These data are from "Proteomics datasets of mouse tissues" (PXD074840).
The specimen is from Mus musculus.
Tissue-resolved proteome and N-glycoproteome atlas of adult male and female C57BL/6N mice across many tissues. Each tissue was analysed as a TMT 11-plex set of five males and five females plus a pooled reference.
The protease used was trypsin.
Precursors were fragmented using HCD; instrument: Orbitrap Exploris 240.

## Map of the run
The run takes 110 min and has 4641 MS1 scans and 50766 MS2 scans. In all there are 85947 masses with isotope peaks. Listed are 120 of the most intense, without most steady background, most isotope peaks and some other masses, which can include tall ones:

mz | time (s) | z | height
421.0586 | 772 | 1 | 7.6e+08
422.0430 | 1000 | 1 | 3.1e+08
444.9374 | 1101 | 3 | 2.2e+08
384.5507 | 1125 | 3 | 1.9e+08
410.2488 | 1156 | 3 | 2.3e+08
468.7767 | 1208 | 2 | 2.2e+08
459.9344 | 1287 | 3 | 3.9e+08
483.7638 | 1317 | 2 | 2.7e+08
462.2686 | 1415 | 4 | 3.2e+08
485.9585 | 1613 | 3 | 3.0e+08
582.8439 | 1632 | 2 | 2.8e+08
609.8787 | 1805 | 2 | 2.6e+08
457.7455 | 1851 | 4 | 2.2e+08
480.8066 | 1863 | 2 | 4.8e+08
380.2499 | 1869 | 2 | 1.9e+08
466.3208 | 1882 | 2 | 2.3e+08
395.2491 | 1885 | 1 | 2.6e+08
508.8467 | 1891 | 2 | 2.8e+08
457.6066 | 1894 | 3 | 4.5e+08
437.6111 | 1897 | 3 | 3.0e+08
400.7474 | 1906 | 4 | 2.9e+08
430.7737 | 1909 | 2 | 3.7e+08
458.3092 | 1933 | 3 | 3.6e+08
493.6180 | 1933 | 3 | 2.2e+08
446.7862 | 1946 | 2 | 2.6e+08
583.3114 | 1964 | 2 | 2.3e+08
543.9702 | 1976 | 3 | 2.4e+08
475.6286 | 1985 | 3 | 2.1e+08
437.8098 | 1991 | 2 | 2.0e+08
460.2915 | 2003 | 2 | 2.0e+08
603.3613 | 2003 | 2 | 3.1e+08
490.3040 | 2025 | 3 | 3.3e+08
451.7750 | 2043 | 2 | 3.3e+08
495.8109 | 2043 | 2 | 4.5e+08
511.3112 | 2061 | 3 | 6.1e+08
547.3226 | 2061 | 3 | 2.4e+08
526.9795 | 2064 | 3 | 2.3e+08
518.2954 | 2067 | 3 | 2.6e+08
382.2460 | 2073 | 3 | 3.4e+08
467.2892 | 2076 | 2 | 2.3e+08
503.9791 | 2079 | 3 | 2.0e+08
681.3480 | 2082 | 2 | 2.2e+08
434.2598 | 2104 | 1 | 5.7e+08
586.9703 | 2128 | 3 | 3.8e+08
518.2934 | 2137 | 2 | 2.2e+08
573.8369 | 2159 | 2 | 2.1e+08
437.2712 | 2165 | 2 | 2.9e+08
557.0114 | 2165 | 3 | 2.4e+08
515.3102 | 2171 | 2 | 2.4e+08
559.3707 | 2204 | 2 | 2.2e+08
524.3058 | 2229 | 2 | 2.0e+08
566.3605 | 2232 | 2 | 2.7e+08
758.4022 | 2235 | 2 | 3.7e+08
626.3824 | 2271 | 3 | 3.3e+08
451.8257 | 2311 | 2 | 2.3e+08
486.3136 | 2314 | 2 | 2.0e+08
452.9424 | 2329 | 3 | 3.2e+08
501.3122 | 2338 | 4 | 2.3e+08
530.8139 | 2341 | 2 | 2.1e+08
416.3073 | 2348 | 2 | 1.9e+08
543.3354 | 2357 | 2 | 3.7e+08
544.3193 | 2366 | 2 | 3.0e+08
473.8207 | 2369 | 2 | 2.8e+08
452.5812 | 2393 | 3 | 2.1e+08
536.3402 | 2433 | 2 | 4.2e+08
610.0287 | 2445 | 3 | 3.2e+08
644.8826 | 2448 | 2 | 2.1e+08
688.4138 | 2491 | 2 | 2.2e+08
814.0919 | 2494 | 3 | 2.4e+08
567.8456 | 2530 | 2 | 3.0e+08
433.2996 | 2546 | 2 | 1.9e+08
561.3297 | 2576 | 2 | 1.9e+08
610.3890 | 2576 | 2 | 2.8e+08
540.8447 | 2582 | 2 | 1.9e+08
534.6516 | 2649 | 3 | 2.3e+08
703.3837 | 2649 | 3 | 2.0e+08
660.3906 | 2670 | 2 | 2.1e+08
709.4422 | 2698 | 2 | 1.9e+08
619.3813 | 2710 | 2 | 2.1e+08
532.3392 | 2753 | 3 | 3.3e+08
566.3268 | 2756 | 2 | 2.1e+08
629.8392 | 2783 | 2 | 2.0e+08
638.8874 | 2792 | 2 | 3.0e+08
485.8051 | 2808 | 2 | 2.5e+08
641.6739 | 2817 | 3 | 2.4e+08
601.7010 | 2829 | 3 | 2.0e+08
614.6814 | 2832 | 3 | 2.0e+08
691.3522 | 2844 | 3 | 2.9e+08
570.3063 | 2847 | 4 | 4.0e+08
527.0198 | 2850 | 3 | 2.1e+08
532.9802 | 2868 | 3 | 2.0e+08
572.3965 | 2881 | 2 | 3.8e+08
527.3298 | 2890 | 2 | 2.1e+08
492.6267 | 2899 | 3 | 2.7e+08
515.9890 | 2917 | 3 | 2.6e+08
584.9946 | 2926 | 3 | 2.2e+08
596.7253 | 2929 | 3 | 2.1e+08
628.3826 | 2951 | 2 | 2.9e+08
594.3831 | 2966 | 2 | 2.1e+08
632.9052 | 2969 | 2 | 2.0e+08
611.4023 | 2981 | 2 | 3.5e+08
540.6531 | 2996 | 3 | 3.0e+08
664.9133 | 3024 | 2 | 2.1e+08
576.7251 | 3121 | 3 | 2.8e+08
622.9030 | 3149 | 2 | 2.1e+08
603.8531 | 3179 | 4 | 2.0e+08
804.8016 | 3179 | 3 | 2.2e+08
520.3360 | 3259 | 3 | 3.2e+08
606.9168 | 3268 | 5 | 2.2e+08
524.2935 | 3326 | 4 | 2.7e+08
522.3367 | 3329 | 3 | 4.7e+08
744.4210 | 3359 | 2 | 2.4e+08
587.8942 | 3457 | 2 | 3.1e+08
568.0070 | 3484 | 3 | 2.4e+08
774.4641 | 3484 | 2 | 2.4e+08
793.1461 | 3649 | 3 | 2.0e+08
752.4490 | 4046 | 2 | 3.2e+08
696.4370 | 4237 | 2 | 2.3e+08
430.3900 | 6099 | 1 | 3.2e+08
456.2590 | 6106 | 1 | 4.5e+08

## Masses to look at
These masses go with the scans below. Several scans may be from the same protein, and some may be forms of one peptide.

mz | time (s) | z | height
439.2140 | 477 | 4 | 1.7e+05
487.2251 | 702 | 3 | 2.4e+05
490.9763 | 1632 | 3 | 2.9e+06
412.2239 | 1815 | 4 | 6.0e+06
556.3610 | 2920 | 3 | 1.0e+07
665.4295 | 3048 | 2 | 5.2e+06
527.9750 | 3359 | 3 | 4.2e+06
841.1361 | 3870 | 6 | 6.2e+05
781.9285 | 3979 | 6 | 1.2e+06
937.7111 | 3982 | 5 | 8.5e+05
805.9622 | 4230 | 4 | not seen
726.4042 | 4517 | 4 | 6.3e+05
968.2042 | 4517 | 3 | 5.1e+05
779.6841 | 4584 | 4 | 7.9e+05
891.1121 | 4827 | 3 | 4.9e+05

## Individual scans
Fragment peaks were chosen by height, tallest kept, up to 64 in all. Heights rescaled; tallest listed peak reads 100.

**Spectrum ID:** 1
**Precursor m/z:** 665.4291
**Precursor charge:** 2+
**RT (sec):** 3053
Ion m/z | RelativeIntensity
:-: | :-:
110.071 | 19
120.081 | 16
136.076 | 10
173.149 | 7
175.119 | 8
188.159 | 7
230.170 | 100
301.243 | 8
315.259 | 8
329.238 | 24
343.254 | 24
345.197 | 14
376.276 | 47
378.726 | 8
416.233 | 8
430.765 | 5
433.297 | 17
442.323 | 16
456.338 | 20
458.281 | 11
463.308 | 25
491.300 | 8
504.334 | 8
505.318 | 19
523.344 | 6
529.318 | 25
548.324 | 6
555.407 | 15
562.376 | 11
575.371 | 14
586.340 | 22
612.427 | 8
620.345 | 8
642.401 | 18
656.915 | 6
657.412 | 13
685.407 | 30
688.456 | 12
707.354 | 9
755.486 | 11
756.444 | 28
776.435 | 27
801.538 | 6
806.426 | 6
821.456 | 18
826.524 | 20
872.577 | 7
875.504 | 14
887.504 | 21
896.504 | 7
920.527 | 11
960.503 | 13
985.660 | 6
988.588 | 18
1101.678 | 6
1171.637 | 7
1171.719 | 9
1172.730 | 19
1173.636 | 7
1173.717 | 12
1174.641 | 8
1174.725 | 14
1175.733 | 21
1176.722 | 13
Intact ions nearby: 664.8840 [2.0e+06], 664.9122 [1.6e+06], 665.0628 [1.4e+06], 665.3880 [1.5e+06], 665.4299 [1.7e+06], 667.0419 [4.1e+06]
Possible peptides:
- (tmt)-DLAIIAQK(tmt) (0.99)
Protein: Arsenite methyltransferase (As3mt, Q91WU5)
Labelled peaks: 376.28: y(1), 504.33: y(2), 575.37: y(3), 688.46: y(4), 801.54: y(5), 872.58: y(6), 985.66: y(7), 345.20: b(1), 458.28: b(2), 529.32: b(3), 642.40: b(4), 755.49: b(5), 826.52: b(6), 656.92: precursor-NH3++, 230.17: tag ion

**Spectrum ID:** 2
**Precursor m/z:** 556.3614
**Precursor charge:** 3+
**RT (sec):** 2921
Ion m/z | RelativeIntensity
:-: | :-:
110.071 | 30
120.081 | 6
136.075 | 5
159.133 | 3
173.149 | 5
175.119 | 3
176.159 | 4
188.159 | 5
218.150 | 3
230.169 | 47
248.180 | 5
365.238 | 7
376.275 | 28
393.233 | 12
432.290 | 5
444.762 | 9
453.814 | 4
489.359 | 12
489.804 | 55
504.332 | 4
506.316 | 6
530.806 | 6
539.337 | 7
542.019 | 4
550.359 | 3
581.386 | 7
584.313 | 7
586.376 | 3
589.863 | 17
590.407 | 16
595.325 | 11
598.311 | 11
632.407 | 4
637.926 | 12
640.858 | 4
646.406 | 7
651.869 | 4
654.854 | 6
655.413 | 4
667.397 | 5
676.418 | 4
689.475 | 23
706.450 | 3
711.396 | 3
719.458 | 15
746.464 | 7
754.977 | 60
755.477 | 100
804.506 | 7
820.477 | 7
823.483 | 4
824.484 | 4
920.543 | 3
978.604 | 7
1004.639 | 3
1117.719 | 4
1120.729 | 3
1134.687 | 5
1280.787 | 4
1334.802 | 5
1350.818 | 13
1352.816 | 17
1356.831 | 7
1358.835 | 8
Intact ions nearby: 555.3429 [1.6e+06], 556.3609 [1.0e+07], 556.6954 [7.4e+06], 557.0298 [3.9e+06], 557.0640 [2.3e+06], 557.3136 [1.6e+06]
Possible peptides:
- (tmt)-YLK(tmt)DVTLK(tmt) (0.99)
Protein: Large ribosomal subunit protein uL22 (Rpl17, Q9CPR4)
Labelled peaks: 376.28: y(1), 489.36: y(2), 590.41: y(3), 689.48: y(4), 804.51: y(5), 581.39: y(6)++, 637.93: y(7)++, 393.23: b(1), 506.32: b(2), 432.29: b(3)++, 978.60: b(4), 489.80: b(4)++, 539.34: b(5)++, 589.86: b(6)++, 646.41: b(7)++, 365.24: a(1), 550.36: precursor-H2O+++, 586.38: int(LK(tmt)D), 136.08: immonium Y, 230.17: tag ion

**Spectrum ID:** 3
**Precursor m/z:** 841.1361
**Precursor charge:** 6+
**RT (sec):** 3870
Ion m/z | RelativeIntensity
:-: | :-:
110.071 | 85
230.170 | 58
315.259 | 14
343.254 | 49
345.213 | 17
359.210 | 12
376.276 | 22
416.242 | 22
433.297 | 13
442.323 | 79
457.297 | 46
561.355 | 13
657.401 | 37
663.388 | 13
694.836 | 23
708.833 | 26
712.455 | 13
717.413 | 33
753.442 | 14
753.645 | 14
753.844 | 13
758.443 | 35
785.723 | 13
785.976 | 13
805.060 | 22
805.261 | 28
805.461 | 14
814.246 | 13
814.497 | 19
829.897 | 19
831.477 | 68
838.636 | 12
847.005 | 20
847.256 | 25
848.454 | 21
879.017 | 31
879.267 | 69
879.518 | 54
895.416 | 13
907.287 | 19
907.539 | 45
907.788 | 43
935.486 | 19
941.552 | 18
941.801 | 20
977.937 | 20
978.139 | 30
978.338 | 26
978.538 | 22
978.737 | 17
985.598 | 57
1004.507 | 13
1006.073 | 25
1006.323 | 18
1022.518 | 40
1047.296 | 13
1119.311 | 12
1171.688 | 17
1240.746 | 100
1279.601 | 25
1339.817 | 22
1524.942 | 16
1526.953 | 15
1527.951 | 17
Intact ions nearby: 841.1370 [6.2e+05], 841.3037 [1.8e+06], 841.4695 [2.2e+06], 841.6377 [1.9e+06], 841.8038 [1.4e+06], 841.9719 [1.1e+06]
Possible peptides:
- (tmt)-INPYMSSPC(cam)HIEMILTEK(tmt)EQIVPK(tmt)PEEEVAQK(tmt)K(tmt) (0.90)
Protein: Large ribosomal subunit protein uL22 (Rpl17, Q9CPR4)
Labelled peaks: 376.28: y(1), 758.44: y(9)++, 985.60: y(11)++, 657.40: y(11)+++, 1047.30: y(19)+++, 1171.69: y(22)+++, 343.25: b(1), 457.30: b(2), 717.41: b(4), 848.45: b(5), 935.49: b(6), 1022.52: b(7), 1279.60: b(9), 708.83: b(10)++, 829.90: b(12)++, 895.42: b(13)++, 1004.51: b(7)-H2O, 315.26: a(1), 110.07: immonium H, 230.17: tag ion

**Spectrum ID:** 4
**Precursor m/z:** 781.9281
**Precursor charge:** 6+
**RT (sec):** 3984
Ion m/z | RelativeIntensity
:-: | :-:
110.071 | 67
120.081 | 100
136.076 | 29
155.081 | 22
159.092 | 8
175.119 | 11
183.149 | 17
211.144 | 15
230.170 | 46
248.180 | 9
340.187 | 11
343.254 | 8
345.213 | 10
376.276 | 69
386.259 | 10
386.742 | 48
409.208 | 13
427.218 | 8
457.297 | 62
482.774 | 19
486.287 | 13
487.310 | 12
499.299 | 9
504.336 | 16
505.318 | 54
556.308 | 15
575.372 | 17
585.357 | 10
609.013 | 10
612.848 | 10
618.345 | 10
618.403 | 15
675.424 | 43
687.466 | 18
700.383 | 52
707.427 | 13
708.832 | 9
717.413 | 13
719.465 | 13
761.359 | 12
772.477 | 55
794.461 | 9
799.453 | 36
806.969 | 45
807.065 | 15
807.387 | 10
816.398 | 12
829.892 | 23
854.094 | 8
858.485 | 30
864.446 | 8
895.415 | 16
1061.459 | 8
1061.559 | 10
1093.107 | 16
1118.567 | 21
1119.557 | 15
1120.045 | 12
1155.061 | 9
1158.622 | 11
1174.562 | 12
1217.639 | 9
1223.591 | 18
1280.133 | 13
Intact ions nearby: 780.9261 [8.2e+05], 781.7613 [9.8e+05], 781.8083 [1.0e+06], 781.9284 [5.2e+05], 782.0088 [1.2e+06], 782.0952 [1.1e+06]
Possible peptides:
- (tmt)-INPYMSSPC(cam)HIEMILTEK(tmt)EQIVPK(tmt)PEEEVAQK(tmt) at M+2 (0.90)
Protein: Large ribosomal subunit protein uL22 (Rpl17, Q9CPR4)
Labelled peaks: 376.28: y(1), 504.34: y(2), 575.37: y(3), 1061.56: y(7), 1158.62: y(8), 806.97: y(10)++, 343.25: b(1), 457.30: b(2), 717.41: b(4), 708.83: b(10)++, 829.89: b(12)++, 895.42: b(13)++, 487.31: y(2)-NH3, 700.38: b(4)-NH3, 110.07: immonium H, 136.08: immonium Y, 230.17: tag ion

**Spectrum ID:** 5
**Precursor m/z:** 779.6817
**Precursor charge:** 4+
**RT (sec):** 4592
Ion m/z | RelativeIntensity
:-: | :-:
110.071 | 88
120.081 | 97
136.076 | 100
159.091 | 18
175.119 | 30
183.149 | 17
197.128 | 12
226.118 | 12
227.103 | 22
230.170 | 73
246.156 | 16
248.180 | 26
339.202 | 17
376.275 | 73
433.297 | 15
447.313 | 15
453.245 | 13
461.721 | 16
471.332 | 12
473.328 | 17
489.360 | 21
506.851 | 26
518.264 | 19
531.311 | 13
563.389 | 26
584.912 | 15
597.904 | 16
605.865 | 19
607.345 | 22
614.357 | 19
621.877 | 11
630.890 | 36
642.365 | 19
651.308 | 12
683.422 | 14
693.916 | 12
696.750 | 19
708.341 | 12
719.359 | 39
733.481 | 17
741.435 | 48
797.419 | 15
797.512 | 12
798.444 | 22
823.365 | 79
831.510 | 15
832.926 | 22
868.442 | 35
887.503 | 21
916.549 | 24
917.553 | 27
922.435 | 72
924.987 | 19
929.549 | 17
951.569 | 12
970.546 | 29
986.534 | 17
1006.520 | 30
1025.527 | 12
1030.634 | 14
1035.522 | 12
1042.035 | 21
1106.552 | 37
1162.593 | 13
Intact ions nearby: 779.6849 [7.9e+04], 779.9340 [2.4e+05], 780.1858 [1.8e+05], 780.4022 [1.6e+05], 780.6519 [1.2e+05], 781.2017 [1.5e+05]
Possible peptides:
- (tmt)-SFK(tmt)EFLLSLDDSVDETEAVK(tmt)R (0.70)
Protein: Serrate RNA effector molecule homolog (Srrt, Q99MR6), if the peptide is right
Labelled peaks: 175.12: y(1), 531.31: y(7)++, 605.87: b(6)++, 970.55: b(13)++, 120.08: immonium F, 230.17: tag ion

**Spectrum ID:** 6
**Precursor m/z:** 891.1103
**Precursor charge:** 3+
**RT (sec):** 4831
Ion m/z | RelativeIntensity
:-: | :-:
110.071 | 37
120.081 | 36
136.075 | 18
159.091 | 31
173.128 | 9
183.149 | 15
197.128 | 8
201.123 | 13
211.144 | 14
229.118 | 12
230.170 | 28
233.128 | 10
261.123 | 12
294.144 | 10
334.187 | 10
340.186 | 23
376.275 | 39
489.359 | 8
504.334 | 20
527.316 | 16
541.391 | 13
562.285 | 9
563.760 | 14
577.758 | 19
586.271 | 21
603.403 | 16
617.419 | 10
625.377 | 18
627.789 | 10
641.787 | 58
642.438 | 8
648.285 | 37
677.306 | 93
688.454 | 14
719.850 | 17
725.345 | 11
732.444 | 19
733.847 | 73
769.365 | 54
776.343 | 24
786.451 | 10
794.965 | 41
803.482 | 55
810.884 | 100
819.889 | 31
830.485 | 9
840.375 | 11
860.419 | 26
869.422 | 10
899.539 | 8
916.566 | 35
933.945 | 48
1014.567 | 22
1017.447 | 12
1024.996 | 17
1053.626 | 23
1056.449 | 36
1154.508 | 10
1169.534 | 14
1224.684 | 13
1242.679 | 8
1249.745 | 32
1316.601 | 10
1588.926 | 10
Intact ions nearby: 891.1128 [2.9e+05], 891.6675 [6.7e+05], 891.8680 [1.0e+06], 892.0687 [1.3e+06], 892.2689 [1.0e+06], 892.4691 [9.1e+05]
Possible peptides:
- (tmt)-MSNYDTDLFMPYFEAIQK(tmt) (0.99)
Protein: Alanine--tRNA ligase, cytoplasmic (Aars1, Q8BGQ7)
Labelled peaks: 376.28: y(1), 504.33: y(2), 617.42: y(3), 688.45: y(4), 1224.68: y(8), 562.29: b(3), 725.35: b(4), 840.38: b(5), 1056.45: b(7), 1169.53: b(8), 1316.60: b(9), 120.08: immonium F, 136.08: immonium Y, 230.17: tag ion
Likely interfering peptide: (tmt)-DMGDQPSGHQAIATVEISIVENSWAPLEPVHLAENLK(tmt) (5+, m/z 891.67): 489.36: y(2), 603.40: y(3), 648.29: b(4), 732.44: y(4), 776.34: b(5), 803.48: y(5), 916.57: y(6), 1017.45: b(8), 1053.63: y(7), 1154.51: b(9), 1249.75: y(9), 1588.93: y(12)

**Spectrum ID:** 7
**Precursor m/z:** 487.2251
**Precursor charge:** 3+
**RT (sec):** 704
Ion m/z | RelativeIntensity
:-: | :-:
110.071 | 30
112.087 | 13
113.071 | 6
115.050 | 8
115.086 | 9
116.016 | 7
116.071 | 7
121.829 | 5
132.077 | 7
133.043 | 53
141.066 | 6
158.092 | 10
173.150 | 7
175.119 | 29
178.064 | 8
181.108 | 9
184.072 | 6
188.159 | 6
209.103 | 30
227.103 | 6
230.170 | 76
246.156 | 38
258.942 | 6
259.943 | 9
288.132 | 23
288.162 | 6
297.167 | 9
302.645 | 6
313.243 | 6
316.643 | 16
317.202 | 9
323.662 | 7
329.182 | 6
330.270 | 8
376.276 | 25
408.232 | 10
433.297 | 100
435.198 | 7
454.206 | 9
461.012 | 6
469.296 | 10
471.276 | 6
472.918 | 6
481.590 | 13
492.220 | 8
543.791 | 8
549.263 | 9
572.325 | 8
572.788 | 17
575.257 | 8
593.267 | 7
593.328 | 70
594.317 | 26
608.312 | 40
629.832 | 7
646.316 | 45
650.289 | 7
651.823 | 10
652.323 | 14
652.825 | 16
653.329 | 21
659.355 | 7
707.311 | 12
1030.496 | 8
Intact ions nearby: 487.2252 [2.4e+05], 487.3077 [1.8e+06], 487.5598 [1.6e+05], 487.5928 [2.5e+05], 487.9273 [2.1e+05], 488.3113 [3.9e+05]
Possible peptides:
- HAPEGTGGC(cam)C(cam)GK(tmt) (0.99)
Protein: Arsenite methyltransferase (As3mt, Q91WU5)
Labelled peaks: 376.28: y(1), 433.30: y(2), 593.33: y(3), 297.17: y(3)++, 209.10: b(2), 435.20: b(4), 492.22: b(5), 593.27: b(6), 650.29: b(7), 707.31: b(8), 575.26: b(6)-H2O, 288.13: b(6)-H2O++, 316.64: b(7)-H2O++, 181.11: a(2), 110.07: immonium H, 133.04: immonium C(cam), 230.17: tag ion

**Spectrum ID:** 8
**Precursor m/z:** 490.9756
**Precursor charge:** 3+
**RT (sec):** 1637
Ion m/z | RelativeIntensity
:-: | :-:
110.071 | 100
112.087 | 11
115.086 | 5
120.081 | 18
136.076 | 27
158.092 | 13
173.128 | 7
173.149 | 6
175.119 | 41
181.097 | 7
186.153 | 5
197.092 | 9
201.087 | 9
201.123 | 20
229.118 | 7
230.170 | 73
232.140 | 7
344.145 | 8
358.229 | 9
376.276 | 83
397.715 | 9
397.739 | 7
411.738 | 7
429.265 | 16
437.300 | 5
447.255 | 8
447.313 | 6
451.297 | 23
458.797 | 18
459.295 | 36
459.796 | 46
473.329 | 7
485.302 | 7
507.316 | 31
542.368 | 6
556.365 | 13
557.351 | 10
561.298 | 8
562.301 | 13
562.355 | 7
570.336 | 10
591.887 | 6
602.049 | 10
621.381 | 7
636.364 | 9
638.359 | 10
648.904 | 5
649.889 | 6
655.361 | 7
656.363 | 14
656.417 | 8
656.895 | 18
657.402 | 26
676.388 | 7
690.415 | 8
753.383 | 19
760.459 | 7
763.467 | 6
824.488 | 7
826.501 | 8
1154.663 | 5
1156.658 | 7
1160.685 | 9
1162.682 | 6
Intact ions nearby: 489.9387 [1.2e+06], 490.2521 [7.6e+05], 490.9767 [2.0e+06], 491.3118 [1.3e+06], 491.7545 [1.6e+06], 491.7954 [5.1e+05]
Possible peptides:
- (tmt)-QVSK(tmt)PLANR (0.90)
Protein: Optic atrophy 3 protein homolog (Opa3, Q505D7)
Labelled peaks: 175.12: y(1), 570.34: y(5), 557.35: y(8)++, 358.23: b(1), 451.30: b(4)++, 556.37: b(6)++, 591.89: b(7)++, 648.90: b(8)++, 158.09: y(1)-NH3, 485.30: precursor-NH3+++, 112.09: immonium R-NH3, 230.17: tag ion

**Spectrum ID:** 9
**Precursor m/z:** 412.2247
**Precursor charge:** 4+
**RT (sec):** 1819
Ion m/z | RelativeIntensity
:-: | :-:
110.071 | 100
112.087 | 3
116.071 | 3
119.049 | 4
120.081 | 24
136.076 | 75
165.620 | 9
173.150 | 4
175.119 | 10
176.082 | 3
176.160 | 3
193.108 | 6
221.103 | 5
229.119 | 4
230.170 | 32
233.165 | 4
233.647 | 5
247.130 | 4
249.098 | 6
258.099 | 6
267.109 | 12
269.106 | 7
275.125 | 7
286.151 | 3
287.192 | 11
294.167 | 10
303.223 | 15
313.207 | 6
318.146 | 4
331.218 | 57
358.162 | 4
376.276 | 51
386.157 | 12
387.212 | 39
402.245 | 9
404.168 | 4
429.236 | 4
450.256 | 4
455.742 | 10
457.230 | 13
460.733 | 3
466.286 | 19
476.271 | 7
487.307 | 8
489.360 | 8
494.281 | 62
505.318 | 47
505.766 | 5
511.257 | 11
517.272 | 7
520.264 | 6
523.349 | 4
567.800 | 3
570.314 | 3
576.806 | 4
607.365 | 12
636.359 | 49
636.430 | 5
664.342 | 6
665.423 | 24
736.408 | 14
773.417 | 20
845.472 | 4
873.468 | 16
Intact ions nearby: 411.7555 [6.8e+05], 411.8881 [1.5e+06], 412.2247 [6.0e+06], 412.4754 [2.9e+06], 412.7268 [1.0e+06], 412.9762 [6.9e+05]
Possible peptides:
- (tmt)-TYLEHHMEK(tmt) (0.99)
Protein: Arsenite methyltransferase (As3mt, Q91WU5)
Labelled peaks: 376.28: y(1), 505.32: y(2), 636.36: y(3), 773.42: y(4), 387.21: y(4)++, 455.74: y(5)++, 520.26: y(6)++, 576.81: y(7)++, 331.22: b(1), 494.28: b(2), 607.37: b(3), 736.41: b(4), 873.47: b(5), 505.77: b(6)++, 487.31: y(2)-H2O, 511.26: y(6)-H2O++, 567.80: y(7)-H2O++, 476.27: b(2)-H2O, 303.22: a(1), 466.29: a(2), 845.47: a(5), 247.13: int(HH-CO), 249.10: int(EH-H2O), 267.11: int(EH), 269.11: int(HM), 275.13: int(HH), 386.16: int(EHH-H2O), 404.17: int(EHH), 110.07: immonium H, 136.08: immonium Y, 230.17: tag ion

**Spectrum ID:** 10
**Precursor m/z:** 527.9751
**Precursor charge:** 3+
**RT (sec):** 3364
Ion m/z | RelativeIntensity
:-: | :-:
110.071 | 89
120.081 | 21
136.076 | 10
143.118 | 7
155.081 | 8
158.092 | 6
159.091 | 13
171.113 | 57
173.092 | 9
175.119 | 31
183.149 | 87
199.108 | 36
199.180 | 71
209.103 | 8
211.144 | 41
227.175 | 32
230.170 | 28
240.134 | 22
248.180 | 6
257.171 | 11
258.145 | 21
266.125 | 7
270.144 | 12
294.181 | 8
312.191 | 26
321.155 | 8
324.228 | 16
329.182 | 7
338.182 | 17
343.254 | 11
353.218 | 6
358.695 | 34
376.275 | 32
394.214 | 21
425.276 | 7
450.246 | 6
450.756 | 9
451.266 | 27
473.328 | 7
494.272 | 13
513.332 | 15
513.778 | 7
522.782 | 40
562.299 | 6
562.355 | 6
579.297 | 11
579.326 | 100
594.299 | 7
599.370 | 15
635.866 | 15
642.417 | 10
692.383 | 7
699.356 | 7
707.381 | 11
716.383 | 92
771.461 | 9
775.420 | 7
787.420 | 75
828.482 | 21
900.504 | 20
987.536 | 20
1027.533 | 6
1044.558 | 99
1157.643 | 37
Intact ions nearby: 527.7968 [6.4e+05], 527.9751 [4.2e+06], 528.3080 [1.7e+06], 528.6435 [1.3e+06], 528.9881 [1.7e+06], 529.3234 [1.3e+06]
Possible peptides:
- (tmt)-EIERMVGIIHR (0.75)
Protein: Pre-B-cell leukemia transcription factor 3 (Pbx3, O35317), if the peptide is right
Labelled peaks: 175.12: y(1), 987.54: b(6), 494.27: b(6)++, 1044.56: b(7), 522.78: b(7)++, 1157.64: b(8), 579.33: b(8)++, 635.87: b(9)++, 158.09: y(1)-NH3, 1027.53: b(7)-NH3, 513.78: b(7)-H2O++, 110.07: immonium H, 230.17: tag ion

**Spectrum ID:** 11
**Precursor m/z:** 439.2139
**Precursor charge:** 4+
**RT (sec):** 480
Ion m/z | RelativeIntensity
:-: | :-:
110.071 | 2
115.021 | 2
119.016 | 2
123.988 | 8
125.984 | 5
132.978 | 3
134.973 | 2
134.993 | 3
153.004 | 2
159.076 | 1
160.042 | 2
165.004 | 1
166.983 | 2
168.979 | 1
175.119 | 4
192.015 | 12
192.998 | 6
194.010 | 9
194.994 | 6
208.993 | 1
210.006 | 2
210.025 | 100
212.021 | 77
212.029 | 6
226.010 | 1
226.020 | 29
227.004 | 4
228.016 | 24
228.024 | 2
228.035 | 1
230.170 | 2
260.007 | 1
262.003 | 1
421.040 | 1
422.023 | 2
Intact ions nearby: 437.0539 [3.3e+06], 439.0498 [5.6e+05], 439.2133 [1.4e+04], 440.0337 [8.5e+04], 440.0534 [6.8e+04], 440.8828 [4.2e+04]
Possible peptides: none found

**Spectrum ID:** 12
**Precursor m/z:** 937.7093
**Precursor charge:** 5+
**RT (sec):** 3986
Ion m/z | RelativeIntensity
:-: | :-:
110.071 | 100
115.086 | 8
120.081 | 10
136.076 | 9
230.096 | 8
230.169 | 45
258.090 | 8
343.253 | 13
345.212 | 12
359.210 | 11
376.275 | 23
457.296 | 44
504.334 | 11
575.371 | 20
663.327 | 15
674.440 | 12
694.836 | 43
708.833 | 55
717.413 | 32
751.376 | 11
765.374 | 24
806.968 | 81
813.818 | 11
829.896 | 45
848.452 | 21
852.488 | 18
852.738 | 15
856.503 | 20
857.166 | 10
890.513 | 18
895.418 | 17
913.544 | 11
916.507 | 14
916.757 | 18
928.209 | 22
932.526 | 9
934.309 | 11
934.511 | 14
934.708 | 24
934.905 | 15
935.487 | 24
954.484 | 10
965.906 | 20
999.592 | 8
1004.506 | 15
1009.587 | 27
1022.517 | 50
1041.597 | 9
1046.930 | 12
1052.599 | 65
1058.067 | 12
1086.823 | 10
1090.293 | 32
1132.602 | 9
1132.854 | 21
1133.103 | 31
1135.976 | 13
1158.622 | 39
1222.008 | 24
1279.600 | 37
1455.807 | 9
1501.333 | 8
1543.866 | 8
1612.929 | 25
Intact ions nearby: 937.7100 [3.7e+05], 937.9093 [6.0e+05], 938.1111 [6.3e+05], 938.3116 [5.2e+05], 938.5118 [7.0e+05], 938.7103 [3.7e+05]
Compared with scan 3, this peptide measures about 357.26 Da lighter. Recurring here: scan 3's b(5), b(6), b(7), b(9), b(10)++, b(12)++, b(13)++ and y(1). Shifted by that mass, divided by the ion's charge: scan 3's y(11)++ to 806.97 (y(10)++ here), y(19)+++ to 928.21 (y(18)+++ here), y(22)+++ to 1052.60 (y(21)+++ here).
Possible peptides:
- (tmt)-INPYMSSPC(cam)HIEMILTEK(tmt)EQIVPK(tmt)PEEEVAQK(tmt) (0.99)
Protein: Large ribosomal subunit protein uL22 (Rpl17, Q9CPR4)
Labelled peaks: 376.28: y(1), 504.33: y(2), 575.37: y(3), 674.44: y(4), 932.53: y(6), 1158.62: y(8), 1612.93: y(10), 806.97: y(10)++, 856.50: y(11)++, 1041.60: y(14)++, 813.82: y(15)+++, 890.51: y(17)+++, 928.21: y(18)+++, 965.91: y(19)+++, 1009.59: y(20)+++, 1052.60: y(21)+++, 1090.29: y(22)+++, 1135.98: y(23)+++, 343.25: b(1), 457.30: b(2), 717.41: b(4), 848.45: b(5), 935.49: b(6), 1022.52: b(7), 1279.60: b(9), 708.83: b(10)++, 765.37: b(11)++, 829.90: b(12)++, 895.42: b(13)++, 1004.51: b(7)-H2O, 934.31: precursor-NH3^5, 230.10: int(PC(cam)-CO), 258.09: int(PC(cam)), 110.07: immonium H, 136.08: immonium Y, 230.17: tag ion, 934.51: precursor-NH3^5 M+1, 934.71: precursor-NH3^5 M+2, 934.91: precursor-NH3^5 M+3

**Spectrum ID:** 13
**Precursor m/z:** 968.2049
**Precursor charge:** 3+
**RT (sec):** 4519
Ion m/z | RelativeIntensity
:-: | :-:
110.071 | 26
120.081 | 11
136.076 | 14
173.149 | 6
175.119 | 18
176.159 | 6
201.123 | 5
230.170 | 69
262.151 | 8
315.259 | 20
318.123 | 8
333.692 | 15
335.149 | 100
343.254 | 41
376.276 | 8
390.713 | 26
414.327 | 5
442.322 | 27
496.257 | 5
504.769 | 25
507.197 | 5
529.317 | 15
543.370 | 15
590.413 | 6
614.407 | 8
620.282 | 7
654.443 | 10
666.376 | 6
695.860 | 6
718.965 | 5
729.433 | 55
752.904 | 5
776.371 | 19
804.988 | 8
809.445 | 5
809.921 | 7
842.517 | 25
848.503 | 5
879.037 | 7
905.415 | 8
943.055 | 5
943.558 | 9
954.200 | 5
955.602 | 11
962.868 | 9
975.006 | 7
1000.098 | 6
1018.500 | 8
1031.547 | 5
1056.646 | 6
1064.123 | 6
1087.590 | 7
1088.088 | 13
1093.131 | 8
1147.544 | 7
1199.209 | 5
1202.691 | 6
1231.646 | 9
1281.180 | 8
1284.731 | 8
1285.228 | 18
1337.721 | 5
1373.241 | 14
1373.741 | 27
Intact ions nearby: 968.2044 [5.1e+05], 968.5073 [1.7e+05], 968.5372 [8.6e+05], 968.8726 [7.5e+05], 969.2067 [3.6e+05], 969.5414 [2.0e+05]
Possible peptides:
- (tmt)-LVTADIITVENK(tmt)ELEGVLGDC(cam)R (0.99)
Protein: Arsenite methyltransferase (As3mt, Q91WU5)
Labelled peaks: 175.12: y(1), 335.15: y(2), 507.20: y(4), 620.28: y(5), 776.37: y(7), 905.42: y(8), 1018.50: y(9), 1147.54: y(10), 752.90: y(11)++, 809.92: y(12)++, 1087.59: y(17)++, 343.25: b(1), 442.32: b(2), 543.37: b(3), 614.41: b(4), 729.43: b(5), 842.52: b(6), 955.60: b(7), 1056.65: b(8), 943.06: b(13)++, 1064.12: b(15)++, 1284.73: b(20)++, 318.12: y(2)-NH3, 315.26: a(1), 414.33: a(2), 201.12: int(VT), 230.17: tag ion, 943.56: b(13)++ M+1, 1088.09: y(17)++ M+1, 1285.23: b(20)++ M+1

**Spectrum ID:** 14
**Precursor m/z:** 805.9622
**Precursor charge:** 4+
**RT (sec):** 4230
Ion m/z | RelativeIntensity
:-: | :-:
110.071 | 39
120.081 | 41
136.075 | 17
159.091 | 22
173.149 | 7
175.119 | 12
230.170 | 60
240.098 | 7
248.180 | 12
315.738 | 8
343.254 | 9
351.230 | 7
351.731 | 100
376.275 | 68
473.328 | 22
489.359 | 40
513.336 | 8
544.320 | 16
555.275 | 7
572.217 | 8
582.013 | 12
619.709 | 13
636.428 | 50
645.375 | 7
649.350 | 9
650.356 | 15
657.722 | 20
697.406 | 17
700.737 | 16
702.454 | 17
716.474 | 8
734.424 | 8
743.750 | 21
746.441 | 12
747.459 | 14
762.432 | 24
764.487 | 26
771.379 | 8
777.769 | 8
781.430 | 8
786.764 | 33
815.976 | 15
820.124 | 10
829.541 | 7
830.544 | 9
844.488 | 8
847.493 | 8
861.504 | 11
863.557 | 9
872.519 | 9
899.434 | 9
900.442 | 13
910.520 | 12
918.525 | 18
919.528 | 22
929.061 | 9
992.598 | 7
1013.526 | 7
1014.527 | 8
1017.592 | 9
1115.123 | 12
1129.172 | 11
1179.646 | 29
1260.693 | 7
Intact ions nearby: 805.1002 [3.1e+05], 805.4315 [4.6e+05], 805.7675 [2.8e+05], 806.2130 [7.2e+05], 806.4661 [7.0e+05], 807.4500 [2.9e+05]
Possible peptides:
- (tmt)-K(tmt)DPEMVK(tmt)DIINEEEVQFLK(tmt) (0.99)
Protein: Alanine--tRNA ligase, cytoplasmic (Aars1, Q8BGQ7)
Labelled peaks: 376.28: y(1), 489.36: y(2), 636.43: y(3), 764.49: y(4), 863.56: y(5), 992.60: y(6), 702.45: b(2), 351.73: b(2)++, 815.98: b(8)++, 544.32: b(8)+++, 872.52: b(9)++, 582.01: b(9)+++, 929.06: b(10)++, 619.71: b(10)+++, 657.72: b(11)+++, 700.74: b(12)+++, 1115.12: b(13)++, 743.75: b(13)+++, 1179.65: b(14)++, 786.76: b(14)+++, 747.46: y(4)-NH3, 120.08: immonium F, 230.17: tag ion

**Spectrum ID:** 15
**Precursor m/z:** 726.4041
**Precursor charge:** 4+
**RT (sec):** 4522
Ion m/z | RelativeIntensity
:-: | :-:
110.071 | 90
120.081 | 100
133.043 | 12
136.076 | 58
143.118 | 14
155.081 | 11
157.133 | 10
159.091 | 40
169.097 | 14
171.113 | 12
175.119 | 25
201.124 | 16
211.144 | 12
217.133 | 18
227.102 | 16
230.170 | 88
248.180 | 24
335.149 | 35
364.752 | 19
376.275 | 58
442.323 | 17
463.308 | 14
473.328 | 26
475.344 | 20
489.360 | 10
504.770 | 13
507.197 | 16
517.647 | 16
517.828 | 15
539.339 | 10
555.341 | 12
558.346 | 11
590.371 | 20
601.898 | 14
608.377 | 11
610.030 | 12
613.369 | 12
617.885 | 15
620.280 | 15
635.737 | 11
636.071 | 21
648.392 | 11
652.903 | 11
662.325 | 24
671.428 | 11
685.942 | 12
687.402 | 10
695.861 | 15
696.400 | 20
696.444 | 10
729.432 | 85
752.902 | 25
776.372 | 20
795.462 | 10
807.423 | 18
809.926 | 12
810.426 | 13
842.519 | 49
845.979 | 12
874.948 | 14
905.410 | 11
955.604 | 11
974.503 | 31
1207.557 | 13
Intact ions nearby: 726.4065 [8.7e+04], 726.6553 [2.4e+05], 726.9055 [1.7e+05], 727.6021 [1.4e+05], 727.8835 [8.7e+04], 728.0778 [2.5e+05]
Same neutral mass as scan 13, at another charge and at about the same time. The peaks in common include that scan's y(1), y(2), y(4), y(5), y(7), y(8), y(11)++ and y(12)++.
Possible peptides:
- (tmt)-LVTADIITVENK(tmt)ELEGVLGDC(cam)R (0.99)
Protein: Arsenite methyltransferase (As3mt, Q91WU5)
Labelled peaks: 175.12: y(1), 335.15: y(2), 507.20: y(4), 620.28: y(5), 776.37: y(7), 905.41: y(8), 752.90: y(11)++, 809.93: y(12)++, 974.50: y(15)++, 442.32: b(2), 729.43: b(5), 842.52: b(6), 955.60: b(7), 133.04: immonium C(cam), 230.17: tag ion, 810.43: y(12)++ M+1

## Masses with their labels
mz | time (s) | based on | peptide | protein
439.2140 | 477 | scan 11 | unknown | -
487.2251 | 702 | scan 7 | HAPEGTGGC(cam)C(cam)GK(tmt) | As3mt
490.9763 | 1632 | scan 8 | (tmt)-QVSK(tmt)PLANR | Opa3
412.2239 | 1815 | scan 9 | (tmt)-TYLEHHMEK(tmt) | As3mt
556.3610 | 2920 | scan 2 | (tmt)-YLK(tmt)DVTLK(tmt) | Rpl17
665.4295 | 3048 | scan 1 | (tmt)-DLAIIAQK(tmt) | As3mt
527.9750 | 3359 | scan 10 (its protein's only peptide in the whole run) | (tmt)-EIERMVGIIHR (uncertain) | Pbx3, if the peptide is right (rests on one peptide)
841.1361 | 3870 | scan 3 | (tmt)-INPYMSSPC(cam)HIEMILTEK(tmt)EQIVPK(tmt)PEEEVAQK(tmt)K(tmt) | Rpl17
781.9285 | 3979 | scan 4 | (tmt)-INPYMSSPC(cam)HIEMILTEK(tmt)EQIVPK(tmt)PEEEVAQK(tmt) at M+2 | Rpl17
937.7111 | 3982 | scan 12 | (tmt)-INPYMSSPC(cam)HIEMILTEK(tmt)EQIVPK(tmt)PEEEVAQK(tmt) | Rpl17
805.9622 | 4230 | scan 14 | (tmt)-K(tmt)DPEMVK(tmt)DIINEEEVQFLK(tmt) | Aars1
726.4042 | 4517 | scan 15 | (tmt)-LVTADIITVENK(tmt)ELEGVLGDC(cam)R | As3mt
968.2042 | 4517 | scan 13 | (tmt)-LVTADIITVENK(tmt)ELEGVLGDC(cam)R | As3mt
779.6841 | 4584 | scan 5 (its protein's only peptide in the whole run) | (tmt)-SFK(tmt)EFLLSLDDSVDETEAVK(tmt)R (uncertain) | Srrt, if the peptide is right (rests on one peptide)
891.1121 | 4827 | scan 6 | (tmt)-MSNYDTDLFMPYFEAIQK(tmt) | Aars1

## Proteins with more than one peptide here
- Scans 1, 7, 9, 13 and 15: 4 peptides of Arsenite methyltransferase (As3mt, Q91WU5). These scans cover residues 114-122, 216-223, 231-252 and 361-372 of its 376 residues.
- Scans 2, 3, 4 and 12: 3 peptides of Large ribosomal subunit protein uL22 (Rpl17, Q9CPR4). These scans cover residues 47-54 and 136-168 of its 184 residues.
- Scans 6 and 14: 2 peptides of Alanine--tRNA ligase, cytoplasmic (Aars1, Q8BGQ7). These scans cover residues 255-272 and 366-384 of its 968 residues.